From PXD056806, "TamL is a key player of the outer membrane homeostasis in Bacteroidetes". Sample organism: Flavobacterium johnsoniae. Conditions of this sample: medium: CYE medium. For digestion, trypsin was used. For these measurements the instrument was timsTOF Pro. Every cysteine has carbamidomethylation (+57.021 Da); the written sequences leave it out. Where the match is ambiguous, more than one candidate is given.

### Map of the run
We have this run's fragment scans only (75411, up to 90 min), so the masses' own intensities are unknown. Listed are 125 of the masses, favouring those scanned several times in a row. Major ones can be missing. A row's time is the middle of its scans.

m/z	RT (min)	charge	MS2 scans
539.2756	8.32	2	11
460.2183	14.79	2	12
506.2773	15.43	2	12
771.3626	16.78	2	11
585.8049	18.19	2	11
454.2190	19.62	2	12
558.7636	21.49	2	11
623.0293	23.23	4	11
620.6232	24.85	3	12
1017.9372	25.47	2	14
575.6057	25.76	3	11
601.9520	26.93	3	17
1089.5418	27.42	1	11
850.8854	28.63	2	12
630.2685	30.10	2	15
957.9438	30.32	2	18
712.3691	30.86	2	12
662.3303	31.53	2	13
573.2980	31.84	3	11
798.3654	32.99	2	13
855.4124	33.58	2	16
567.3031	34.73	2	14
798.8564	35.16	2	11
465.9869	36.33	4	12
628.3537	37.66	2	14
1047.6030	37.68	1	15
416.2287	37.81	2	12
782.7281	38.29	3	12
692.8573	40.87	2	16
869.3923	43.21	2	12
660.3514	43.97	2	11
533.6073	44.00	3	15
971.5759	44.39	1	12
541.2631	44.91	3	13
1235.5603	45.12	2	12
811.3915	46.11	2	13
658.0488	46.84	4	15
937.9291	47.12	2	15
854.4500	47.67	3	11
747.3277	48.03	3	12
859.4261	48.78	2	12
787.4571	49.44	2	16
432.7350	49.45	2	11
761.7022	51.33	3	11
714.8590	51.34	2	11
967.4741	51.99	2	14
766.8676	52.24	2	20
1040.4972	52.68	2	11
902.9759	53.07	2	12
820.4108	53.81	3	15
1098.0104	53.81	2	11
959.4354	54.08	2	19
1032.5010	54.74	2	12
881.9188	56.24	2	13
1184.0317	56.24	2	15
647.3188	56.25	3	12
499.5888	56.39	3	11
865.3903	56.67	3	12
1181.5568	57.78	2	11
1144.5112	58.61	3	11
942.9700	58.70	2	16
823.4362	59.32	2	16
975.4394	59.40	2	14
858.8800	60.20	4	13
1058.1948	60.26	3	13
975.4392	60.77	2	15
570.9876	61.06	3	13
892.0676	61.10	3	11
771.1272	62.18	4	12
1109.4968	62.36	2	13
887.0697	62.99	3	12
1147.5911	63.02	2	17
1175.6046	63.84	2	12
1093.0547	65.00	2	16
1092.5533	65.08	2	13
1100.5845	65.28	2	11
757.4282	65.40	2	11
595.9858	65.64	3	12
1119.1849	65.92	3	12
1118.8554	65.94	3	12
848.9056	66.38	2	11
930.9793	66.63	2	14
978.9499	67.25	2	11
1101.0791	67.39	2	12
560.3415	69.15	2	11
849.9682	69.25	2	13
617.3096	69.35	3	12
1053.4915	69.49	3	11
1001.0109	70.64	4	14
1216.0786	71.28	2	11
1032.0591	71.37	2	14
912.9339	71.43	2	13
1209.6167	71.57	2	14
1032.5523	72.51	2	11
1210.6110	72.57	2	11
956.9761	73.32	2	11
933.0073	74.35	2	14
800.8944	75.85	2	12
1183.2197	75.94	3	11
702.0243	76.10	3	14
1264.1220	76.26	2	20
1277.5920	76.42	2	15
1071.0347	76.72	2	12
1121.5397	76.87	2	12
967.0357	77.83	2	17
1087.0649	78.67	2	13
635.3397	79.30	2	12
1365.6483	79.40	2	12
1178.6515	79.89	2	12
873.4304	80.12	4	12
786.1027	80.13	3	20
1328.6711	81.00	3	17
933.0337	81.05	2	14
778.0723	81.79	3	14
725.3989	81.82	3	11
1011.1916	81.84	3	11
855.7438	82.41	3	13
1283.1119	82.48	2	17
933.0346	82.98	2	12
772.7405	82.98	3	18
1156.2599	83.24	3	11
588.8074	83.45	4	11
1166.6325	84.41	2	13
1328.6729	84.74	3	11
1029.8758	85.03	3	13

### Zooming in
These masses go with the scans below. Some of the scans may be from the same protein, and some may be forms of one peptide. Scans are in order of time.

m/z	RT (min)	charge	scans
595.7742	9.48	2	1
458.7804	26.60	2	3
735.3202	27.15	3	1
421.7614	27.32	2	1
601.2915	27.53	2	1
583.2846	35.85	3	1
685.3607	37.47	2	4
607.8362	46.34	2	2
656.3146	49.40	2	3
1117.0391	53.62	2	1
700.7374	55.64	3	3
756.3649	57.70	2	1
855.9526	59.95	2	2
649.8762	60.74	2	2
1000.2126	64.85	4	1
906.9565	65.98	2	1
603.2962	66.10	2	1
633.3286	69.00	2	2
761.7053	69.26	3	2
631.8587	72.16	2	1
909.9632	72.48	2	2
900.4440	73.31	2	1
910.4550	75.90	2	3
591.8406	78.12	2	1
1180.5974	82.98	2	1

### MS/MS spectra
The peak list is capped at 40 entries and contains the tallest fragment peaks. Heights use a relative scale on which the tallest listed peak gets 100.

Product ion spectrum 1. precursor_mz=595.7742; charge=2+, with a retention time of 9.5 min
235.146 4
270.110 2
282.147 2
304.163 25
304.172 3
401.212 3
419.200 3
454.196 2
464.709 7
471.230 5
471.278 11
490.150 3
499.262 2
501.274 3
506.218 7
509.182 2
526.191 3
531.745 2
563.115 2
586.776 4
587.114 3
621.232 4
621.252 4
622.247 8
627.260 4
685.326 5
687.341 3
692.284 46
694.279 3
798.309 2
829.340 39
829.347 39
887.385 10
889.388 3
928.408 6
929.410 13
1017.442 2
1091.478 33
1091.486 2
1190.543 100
Fragment assignments: 235.146: a2, 304.163: y2, 464.709: y8^2, 499.262: b4, 506.218: y4, 586.776: precursor-18^2, 621.252: y5, 685.326: b6, 692.284: y6, 829.347: y7, 887.385: b8, 928.408: y8, 1091.478: y9, 1190.543: precursor
ID: VYVHADSDER - 0.99
From: Uridine kinase (SAMN05444388_102649, A0A1M5JQT4)

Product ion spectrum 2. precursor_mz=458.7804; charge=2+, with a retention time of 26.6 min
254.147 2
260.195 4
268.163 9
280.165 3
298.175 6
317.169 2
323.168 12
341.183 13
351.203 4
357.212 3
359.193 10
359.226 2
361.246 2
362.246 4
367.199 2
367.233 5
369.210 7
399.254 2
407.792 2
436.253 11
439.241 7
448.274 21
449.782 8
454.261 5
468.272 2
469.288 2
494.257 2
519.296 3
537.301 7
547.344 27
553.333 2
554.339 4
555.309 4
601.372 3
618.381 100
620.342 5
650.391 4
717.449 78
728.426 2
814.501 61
Fragment assignments: no ion series assigned
ID: unassigned
Several fragments fit a peptide of similar m/z: TPVAVSTIK, 2+, precursor 458.28. Ions: 260.195: y2, 298.175: b3, 361.246: y3, 369.210: b4, 448.274: y4, 547.344: y5, 618.381: y6, 717.449: y7, 814.501: y8

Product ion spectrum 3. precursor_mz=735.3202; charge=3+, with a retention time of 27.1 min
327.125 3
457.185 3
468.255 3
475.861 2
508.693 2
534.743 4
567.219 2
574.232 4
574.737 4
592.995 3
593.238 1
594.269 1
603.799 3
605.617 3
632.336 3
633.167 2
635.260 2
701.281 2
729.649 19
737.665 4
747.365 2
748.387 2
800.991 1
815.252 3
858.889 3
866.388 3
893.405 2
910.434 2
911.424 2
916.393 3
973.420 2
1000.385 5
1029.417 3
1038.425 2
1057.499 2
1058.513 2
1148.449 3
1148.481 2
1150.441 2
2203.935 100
Fragment assignments: 574.232: b10^2, 574.737: b10^2+i, 593.238: b5-18, 594.269: y9-17^2, 632.336: y5, 729.649: precursor-17^3, 747.365: y6, 893.405: y7-17, 910.434: y7, 916.393: y15^2, 1000.385: b9, 1029.417: b17^2, 1057.499: y8, 2203.935: precursor
ID: ENETHCTGAFFYDKNENK - 0.90
From: L-aspartate oxidase (SAMN05444388_11231, A0A1M5TTA7)

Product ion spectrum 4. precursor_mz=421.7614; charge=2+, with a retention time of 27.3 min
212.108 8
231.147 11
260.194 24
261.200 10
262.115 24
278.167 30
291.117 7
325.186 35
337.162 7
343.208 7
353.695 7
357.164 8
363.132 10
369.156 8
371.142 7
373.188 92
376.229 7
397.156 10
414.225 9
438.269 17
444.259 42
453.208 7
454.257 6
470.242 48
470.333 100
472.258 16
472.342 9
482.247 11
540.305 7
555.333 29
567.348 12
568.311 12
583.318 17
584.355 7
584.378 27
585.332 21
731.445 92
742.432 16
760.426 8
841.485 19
Fragment assignments: no ion series assigned
ID: unidentified

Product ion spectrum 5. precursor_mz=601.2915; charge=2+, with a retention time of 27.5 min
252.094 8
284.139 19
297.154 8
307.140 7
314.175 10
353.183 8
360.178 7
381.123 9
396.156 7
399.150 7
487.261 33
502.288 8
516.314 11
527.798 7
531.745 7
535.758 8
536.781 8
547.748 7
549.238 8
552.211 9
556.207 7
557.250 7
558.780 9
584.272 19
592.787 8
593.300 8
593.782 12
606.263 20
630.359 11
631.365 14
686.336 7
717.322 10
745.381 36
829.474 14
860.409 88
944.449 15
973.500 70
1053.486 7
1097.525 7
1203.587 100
Fragment assignments: 516.314: y4, 535.758: y9-17^2, 592.787: precursor-17^2, 630.359: y5, 745.381: y6, 860.409: y7, 973.500: y8
ID: NNIDDNVIER - 0.99
From: PhoH-like protein (SAMN05444388_12114, A0A1M7FNI2)

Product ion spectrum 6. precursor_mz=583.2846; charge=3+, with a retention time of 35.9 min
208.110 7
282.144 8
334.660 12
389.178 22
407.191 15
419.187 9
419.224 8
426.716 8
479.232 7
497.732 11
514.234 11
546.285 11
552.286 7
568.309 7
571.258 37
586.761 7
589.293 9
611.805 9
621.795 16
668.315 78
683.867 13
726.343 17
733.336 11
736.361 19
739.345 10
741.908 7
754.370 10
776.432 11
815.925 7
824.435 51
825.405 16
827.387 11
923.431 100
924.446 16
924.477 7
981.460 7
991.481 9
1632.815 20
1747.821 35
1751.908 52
Fragment assignments: no ion series assigned
ID: no reliable match

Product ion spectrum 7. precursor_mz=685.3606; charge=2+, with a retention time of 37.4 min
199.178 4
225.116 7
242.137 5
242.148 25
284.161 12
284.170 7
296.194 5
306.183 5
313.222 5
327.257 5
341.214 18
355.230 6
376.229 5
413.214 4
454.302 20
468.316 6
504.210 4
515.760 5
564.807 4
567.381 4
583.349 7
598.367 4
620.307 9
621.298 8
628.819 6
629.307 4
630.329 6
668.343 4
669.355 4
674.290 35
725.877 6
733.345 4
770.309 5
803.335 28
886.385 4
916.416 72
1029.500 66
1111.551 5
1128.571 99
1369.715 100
Fragment assignments: 242.148: b2, 284.170: y2, 313.222: a3, 341.214: b3, 413.214: y3, 454.302: b4, 504.210: int. LECT, 567.381: b5, 620.307: y10-17^2, 628.819: y10^2, 674.290: y5, 803.335: y6, 916.416: y7, 1029.500: y8, 1111.551: y9-17, 1128.571: y9, 1369.715: precursor
ID: IQVILECTEHK - 0.99
From: Large ribosomal subunit protein bL33 (rpmG, A5F9Z0)

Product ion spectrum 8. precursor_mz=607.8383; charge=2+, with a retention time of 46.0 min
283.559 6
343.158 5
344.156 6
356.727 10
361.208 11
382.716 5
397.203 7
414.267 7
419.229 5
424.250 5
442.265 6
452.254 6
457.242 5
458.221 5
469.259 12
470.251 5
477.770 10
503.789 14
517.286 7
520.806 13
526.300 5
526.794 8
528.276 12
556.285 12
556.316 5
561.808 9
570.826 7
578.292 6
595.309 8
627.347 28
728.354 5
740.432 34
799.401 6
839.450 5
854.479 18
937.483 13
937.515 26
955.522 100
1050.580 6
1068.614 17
Fragment assignments: no ion series assigned
ID: no confident match

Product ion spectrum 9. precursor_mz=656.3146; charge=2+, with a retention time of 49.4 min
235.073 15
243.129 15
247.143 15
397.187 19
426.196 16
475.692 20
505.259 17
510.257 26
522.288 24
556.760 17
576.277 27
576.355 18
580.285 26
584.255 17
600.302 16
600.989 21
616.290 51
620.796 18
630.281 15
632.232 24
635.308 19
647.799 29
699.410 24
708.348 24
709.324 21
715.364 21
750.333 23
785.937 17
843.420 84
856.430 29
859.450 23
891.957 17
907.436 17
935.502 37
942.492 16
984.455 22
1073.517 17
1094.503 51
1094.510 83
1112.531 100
Fragment assignments: 505.259: y4-17, 522.288: y4, 556.760: y9^2, 620.796: y10^2, 647.799: precursor-17^2, 708.348: y6, 984.455: y8, 1094.510: y9-18
ID: AQQEFDAFVEK - 0.99
From: Amidinotransferase (SAMN05444388_103355, A0A1M5L6I0)

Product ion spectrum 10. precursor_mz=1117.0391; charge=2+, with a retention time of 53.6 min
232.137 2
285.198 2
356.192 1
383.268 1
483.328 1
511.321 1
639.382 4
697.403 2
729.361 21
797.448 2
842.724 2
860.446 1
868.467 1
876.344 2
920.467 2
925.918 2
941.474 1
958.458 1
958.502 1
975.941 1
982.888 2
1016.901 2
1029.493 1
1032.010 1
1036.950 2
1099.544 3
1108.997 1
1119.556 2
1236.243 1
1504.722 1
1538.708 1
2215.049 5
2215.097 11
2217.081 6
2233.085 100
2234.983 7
Fragment assignments: 232.137: y2, 383.268: b4, 483.328: a5, 511.321: b5, 639.382: b6, 729.361: y8, 797.448: b8, 925.918: y18^2, 958.458: y10, 1032.010: y20^2, 1504.722: b14, 2233.085: precursor
ID: GLIVQQGTDDFTTQPTGNAGGR - 0.40; or anything else - 0.60

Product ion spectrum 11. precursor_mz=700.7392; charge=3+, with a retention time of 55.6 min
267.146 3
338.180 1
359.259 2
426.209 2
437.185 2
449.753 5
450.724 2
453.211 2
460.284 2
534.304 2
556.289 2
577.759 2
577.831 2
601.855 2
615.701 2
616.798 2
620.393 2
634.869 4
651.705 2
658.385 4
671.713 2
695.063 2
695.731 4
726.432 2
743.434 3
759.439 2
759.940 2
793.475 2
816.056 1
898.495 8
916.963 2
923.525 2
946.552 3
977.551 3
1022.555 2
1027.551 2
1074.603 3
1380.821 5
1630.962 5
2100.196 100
Fragment assignments: 359.259: y3, 449.753: y8^2, 453.211: b5-17, 577.831: y11^2, 601.855: b12^2, 695.063: precursor-17^3, 759.439: y14^2, 759.940: y14^2+i, 898.495: y8, 946.552: b9, 977.551: b19^2, 1074.603: b11, 1380.821: y13, 1630.962: y15, 2100.196: precursor
ID: AGQNVLHILAGKPNQAEIVK - 0.90
From: Ankyrin (Fjoh_4067, A5FCJ6)

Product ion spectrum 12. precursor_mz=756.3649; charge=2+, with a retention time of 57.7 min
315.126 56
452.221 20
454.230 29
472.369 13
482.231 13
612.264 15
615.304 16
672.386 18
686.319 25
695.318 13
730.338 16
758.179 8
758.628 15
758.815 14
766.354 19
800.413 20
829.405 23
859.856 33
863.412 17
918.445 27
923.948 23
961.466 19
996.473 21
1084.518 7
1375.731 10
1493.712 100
Fragment assignments: 695.318: b6, 766.354: b7, 918.445: y8, 961.466: b9-18
ID: NAFFNTAVNEEQK - 0.65; or anything else - 0.35
From: Alpha/beta hydrolase (BKM63_11060, A0A1J7CKT0), if the peptide is right

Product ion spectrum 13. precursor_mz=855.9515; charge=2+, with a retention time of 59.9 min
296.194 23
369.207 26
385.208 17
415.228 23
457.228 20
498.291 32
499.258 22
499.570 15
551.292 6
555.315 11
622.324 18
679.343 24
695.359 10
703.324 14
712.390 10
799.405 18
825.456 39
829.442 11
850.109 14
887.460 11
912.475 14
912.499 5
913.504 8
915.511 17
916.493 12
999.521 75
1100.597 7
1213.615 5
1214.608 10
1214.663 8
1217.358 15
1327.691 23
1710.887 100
Fragment assignments: 385.208: b4, 457.228: int. DLID, 498.291: b5, 499.258: y4, 712.390: b7, 825.456: y8, 999.521: y10, 1213.615: y12
ID: GVDLIDVSSGGLVSHQK - 0.90
From: NADH:flavin oxidoreductase/NADH oxidase (Fjoh_1165, A5FKS1)

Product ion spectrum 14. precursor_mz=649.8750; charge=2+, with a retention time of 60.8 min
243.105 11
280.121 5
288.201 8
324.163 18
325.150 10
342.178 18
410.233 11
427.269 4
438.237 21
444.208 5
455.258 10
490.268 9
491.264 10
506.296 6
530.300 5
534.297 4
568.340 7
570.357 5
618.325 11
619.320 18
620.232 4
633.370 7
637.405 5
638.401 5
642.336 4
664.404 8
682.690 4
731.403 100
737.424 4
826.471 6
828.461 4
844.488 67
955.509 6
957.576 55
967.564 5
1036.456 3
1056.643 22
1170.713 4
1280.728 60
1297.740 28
Fragment assignments: 243.105: b2, 288.201: y2, 324.163: b3-18, 325.150: b3-17, 342.178: b3, 427.269: a4, 438.237: b4-17, 444.208: int. LQSD, 455.258: b4, 490.268: y4, 568.340: b5, 618.325: y5, 664.404: b6-17, 731.403: y6, 826.471: y7-18, 844.488: y7, 957.576: y8, 1056.643: y9
ID: QNVLILQSDIR - 0.99
From: NADP-dependent 3-hydroxy acid dehydrogenase YdfG (SAMN05444388_11671, A0A1M5VA69)

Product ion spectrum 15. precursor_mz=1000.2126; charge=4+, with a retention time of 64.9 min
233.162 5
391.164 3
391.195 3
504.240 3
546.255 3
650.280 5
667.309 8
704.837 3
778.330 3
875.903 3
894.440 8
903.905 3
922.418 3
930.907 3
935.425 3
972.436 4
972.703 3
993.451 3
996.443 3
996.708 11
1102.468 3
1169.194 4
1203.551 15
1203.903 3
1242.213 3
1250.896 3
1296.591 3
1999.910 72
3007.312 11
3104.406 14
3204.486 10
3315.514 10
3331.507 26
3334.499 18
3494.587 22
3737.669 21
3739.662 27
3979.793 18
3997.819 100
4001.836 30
Fragment assignments: 233.162: a2, 391.164: int. FEN, 391.195: int. YQV, 504.240: b4, 650.280: b5-17, 667.309: b5, 778.330: b6-17, 894.440: b7, 1102.468: y18^2, 1203.551: b30^3, 3104.406: y26, 3331.507: y28, 3494.587: b29, 3737.669: b31, 3997.819: precursor
ID: LFENYQVVDLNTETKENETHCTGAFFYDKNENK - 0.60; or anything else - 0.40
From: L-aspartate oxidase (SAMN05444388_11231, A0A1M5TTA7), if the peptide is right

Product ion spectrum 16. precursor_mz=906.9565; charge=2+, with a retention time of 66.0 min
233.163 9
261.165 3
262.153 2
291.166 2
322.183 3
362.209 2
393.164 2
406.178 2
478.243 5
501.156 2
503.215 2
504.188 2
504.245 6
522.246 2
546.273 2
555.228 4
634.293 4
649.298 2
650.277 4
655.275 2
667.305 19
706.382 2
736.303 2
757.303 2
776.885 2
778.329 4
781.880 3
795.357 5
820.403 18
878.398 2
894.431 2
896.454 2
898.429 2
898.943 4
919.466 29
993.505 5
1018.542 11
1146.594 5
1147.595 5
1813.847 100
Fragment assignments: 233.163: a2, 261.165: b2, 362.209: a3, 478.243: y4, 504.245: b4, 649.298: b5-18, 650.277: b5-17, 667.305: b5, 776.885: y13^2, 778.329: b6-17, 795.357: b6, 820.403: y7, 894.431: b7, 898.429: precursor-17^2, 919.466: y8, 993.505: b8, 1018.542: y9, 1146.594: y10, 1147.595: y10+i
ID: LFENYQVVDLNTETK - 0.99
From: L-aspartate oxidase (SAMN05444388_11231, A0A1M5TTA7)

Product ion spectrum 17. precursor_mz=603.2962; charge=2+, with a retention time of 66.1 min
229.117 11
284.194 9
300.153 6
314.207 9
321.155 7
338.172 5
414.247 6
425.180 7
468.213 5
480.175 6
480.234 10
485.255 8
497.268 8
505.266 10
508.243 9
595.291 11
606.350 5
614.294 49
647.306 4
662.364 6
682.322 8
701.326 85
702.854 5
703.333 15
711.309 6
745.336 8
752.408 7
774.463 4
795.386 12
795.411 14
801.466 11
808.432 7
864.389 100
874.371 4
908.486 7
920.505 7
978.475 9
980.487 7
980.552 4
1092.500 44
Fragment assignments: 229.117: b2, 314.207: a3, 321.155: y2-17, 480.234: y7-18^2, 485.255: y3, 505.266: b4, 614.294: y4, 701.326: y5, 703.333: b6-18, 864.389: y6, 1092.500: y8
ID: IDIYSEFYR - 0.99
From: Uncharacterized protein (SAMN05444388_10779, A0A1M5QL58)

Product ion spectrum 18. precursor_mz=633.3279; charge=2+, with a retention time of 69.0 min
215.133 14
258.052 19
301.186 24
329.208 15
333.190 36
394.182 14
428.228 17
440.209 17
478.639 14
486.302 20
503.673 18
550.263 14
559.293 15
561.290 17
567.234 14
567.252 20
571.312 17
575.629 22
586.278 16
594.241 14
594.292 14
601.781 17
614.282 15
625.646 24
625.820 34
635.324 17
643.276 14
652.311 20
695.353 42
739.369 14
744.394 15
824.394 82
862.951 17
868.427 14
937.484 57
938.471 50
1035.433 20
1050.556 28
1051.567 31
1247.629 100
Fragment assignments: 301.186: a3, 333.190: y2, 550.263: y4-17, 571.312: b5, 695.353: y5, 824.394: y6, 937.484: y7, 1050.556: y8, 1051.567: y8+i
ID: NTLLEQSFWK - 0.99
From: Ankyrin (Fjoh_4067, A5FCJ6)

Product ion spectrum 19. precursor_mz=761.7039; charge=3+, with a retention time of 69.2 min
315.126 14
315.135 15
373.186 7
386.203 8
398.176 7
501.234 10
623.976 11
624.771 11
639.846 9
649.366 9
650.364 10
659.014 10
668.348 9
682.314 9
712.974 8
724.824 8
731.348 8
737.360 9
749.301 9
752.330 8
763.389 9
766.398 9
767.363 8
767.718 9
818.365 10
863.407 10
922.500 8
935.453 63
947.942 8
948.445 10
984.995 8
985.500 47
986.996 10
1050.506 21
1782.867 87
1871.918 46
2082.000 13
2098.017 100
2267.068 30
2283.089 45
Fragment assignments: 315.126: b3, 501.234: b5, 624.771: b11^2, 639.846: y10^2, 649.366: y5, 752.330: b13-18^2, 935.453: y15^2, 947.942: b16^2, 948.445: b16^2+i, 984.995: y16^2, 1782.867: y14, 2098.017: y17, 2283.089: precursor
ID: GQEVSPEYDKDICIFLQNK - 0.90
From: Uncharacterized protein (SAMN05444388_10779, A0A1M5QL58)

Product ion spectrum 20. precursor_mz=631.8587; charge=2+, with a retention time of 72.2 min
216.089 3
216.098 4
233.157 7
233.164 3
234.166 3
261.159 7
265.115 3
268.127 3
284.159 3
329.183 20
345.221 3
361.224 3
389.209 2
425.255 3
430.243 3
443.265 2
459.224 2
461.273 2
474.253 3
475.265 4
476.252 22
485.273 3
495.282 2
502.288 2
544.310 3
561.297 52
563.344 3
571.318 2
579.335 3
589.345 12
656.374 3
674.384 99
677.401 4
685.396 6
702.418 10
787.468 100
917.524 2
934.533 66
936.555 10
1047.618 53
Fragment assignments: 216.098: b2, 233.164: int. LF-28, 261.159: int. LF, 329.183: b3, 345.221: y3, 459.224: b4-17, 461.273: int. FLIS, 476.252: b4, 561.297: y5, 571.318: b5-18, 579.335: y10-18^2, 656.374: y6-18, 674.384: y6, 685.396: b6-17, 702.418: b6, 787.468: y7, 934.533: y8, 1047.618: y9
ID: SQLFLISEAVR - 0.99
From: L-aspartate oxidase (SAMN05444388_11231, A0A1M5TTA7)

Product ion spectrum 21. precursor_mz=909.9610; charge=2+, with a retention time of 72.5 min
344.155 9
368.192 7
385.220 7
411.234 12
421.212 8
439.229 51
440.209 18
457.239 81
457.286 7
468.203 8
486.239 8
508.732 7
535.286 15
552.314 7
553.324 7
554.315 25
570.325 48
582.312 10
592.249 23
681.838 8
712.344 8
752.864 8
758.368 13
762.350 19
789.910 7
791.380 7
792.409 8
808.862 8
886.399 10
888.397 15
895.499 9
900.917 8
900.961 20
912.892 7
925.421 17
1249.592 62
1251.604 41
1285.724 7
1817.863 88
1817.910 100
Fragment assignments: 344.155: b4, 439.229: b5-18, 440.209: b5-17, 457.239: b5, 552.314: b6-18, 570.325: b6, 592.249: y5, 681.838: y12^2, 762.350: y7, 900.961: precursor-18^2, 925.421: y8, 1249.592: y11
ID: NGATIIPNLYAVGECAR - 0.90
From: L-aspartate oxidase (SAMN05444388_11231, A0A1M5TTA7)

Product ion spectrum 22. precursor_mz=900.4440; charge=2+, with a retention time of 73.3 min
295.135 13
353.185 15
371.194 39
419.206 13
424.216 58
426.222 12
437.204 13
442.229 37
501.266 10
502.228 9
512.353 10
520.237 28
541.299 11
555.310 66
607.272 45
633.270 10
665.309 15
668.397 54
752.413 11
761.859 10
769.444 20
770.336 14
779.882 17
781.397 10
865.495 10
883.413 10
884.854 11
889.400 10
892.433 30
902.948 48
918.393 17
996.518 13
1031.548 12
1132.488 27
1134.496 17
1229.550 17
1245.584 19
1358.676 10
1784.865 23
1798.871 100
Fragment assignments: 353.185: b3-18, 371.194: b3, 424.216: b4-18, 442.229: b4, 502.228: y4-18, 520.237: y4, 555.310: b5, 607.272: y5, 668.397: b6, 752.413: b7-17, 769.444: b7, 770.336: y6, 1132.488: y9, 1245.584: y10, 1358.676: y11
ID: EIQALITNFYSSEER - 0.99
From: L-aspartate oxidase (SAMN05444388_11231, A0A1M5TTA7)

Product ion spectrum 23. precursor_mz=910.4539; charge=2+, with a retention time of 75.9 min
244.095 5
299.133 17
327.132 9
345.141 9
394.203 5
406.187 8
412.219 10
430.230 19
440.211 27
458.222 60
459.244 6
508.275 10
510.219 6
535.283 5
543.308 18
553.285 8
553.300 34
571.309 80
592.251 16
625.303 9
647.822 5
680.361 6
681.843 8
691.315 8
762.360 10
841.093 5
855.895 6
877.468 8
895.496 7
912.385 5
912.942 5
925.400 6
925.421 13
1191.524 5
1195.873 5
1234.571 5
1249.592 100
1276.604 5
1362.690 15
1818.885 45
Compared with scan 21, the neutral mass is about 0.99 Da heavier. The peaks in common include scan 21's y5, y7, y8, y11 and y12^2. Shifted by that mass: scan 21's b4 to 345.141, b5 to 458.222, b6 to 571.309.
Fragment assignments: 244.095: b3, 327.132: b4-18, 345.141: b4, 406.187: y3, 430.230: a5, 440.211: b5-18, 458.222: b5, 553.300: b6-18, 571.309: b6, 592.251: y5, 625.303: y11^2, 681.843: y12^2, 691.315: y6, 762.360: y7, 877.468: b9-18, 895.496: b9, 925.421: y8, 1249.592: y11, 1362.690: y12
ID: N[+0.9840]GATIIPNLYAVGECAR - 0.98
From: L-aspartate oxidase (SAMN05444388_11231, A0A1M5TTA7)

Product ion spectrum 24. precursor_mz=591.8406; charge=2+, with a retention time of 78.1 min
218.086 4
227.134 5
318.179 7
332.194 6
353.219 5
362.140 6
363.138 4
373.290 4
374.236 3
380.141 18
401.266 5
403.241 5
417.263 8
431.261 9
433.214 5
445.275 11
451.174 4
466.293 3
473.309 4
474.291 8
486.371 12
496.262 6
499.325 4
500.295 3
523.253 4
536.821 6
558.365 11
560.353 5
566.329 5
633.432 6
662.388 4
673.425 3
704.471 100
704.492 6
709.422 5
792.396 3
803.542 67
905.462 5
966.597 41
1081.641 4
Fragment assignments: 318.179: int. VAF, 362.140: b3-18, 380.141: b3, 486.371: y4, 633.432: y5, 704.471: y6, 792.396: b7-18, 803.542: y7, 905.462: b8-18, 966.597: y8, 1081.641: y9
ID: TDYVAFLILK - 0.99
From: L-aspartate oxidase (SAMN05444388_11231, A0A1M5TTA7)

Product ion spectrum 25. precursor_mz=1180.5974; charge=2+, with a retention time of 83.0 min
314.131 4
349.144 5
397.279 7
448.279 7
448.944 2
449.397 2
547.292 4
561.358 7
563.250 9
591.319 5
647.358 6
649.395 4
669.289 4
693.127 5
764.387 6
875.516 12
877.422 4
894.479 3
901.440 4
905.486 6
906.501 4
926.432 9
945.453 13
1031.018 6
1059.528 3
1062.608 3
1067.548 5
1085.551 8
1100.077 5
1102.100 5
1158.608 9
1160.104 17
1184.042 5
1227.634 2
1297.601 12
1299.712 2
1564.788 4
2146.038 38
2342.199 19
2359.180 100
Fragment assignments: no ion series assigned
ID: no reliable match

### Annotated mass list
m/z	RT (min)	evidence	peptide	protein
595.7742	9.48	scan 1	VYVHADSDER	Uridine kinase (A0A1M5JQT4)
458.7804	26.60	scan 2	unassigned	-
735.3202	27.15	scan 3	ENETHCTGAFFYDKNENK	L-aspartate oxidase (A0A1M5TTA7)
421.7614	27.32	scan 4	unassigned	-
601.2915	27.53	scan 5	NNIDDNVIER	PhoH-like protein (A0A1M7FNI2)
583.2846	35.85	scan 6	unassigned	-
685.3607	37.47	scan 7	IQVILECTEHK	rpmG
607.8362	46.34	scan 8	unassigned	-
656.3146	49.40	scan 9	AQQEFDAFVEK	Amidinotransferase (A0A1M5L6I0)
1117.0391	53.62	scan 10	GLIVQQGTDDFTTQPTGNAGGR (only a guess)	-
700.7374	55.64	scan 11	AGQNVLHILAGKPNQAEIVK	Ankyrin (A5FCJ6)
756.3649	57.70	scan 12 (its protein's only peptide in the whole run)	NAFFNTAVNEEQK (uncertain)	Alpha/beta hydrolase (A0A1J7CKT0), if the peptide is right (rests on one peptide)
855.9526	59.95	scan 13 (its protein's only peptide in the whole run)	GVDLIDVSSGGLVSHQK	NADH:flavin oxidoreductase/NADH oxidase (A5FKS1) (rests on one peptide)
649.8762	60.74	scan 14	QNVLILQSDIR	NADP-dependent 3-hydroxy acid dehydrogenase YdfG (A0A1M5VA69)
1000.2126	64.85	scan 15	LFENYQVVDLNTETKENETHCTGAFFYDKNENK (uncertain)	L-aspartate oxidase (A0A1M5TTA7), if the peptide is right
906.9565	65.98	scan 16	LFENYQVVDLNTETK	L-aspartate oxidase (A0A1M5TTA7)
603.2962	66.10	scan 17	IDIYSEFYR	Uncharacterized protein (A0A1M5QL58)
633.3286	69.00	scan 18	NTLLEQSFWK	Ankyrin (A5FCJ6)
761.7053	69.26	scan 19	GQEVSPEYDKDICIFLQNK	Uncharacterized protein (A0A1M5QL58)
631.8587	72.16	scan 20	SQLFLISEAVR	L-aspartate oxidase (A0A1M5TTA7)
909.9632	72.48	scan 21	NGATIIPNLYAVGECAR	L-aspartate oxidase (A0A1M5TTA7)
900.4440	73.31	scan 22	EIQALITNFYSSEER	L-aspartate oxidase (A0A1M5TTA7)
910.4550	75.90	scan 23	N[+0.9840]GATIIPNLYAVGECAR	L-aspartate oxidase (A0A1M5TTA7)
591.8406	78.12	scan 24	TDYVAFLILK	L-aspartate oxidase (A0A1M5TTA7)
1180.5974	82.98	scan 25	unassigned	-

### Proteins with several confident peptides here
- Scans 3, 16, 20, 21, 22, 23 and 24: 6 peptides of L-aspartate oxidase (SAMN05444388_11231, A0A1M5TTA7). These scans cover residues 151-183, 246-256, 355-371, 424-433 and 435-449 of its 507 residues. Scan 15 may belong here too.
- Scans 11 and 18: 2 peptides of Ankyrin (Fjoh_4067, A5FCJ6). These scans cover residues 23-32 and 259-278 of its 495 residues.
- Scans 17 and 19: 2 peptides of Uncharacterized protein (SAMN05444388_10779, A0A1M5QL58). These scans cover residues 37-45 and 236-254 of its 391 residues.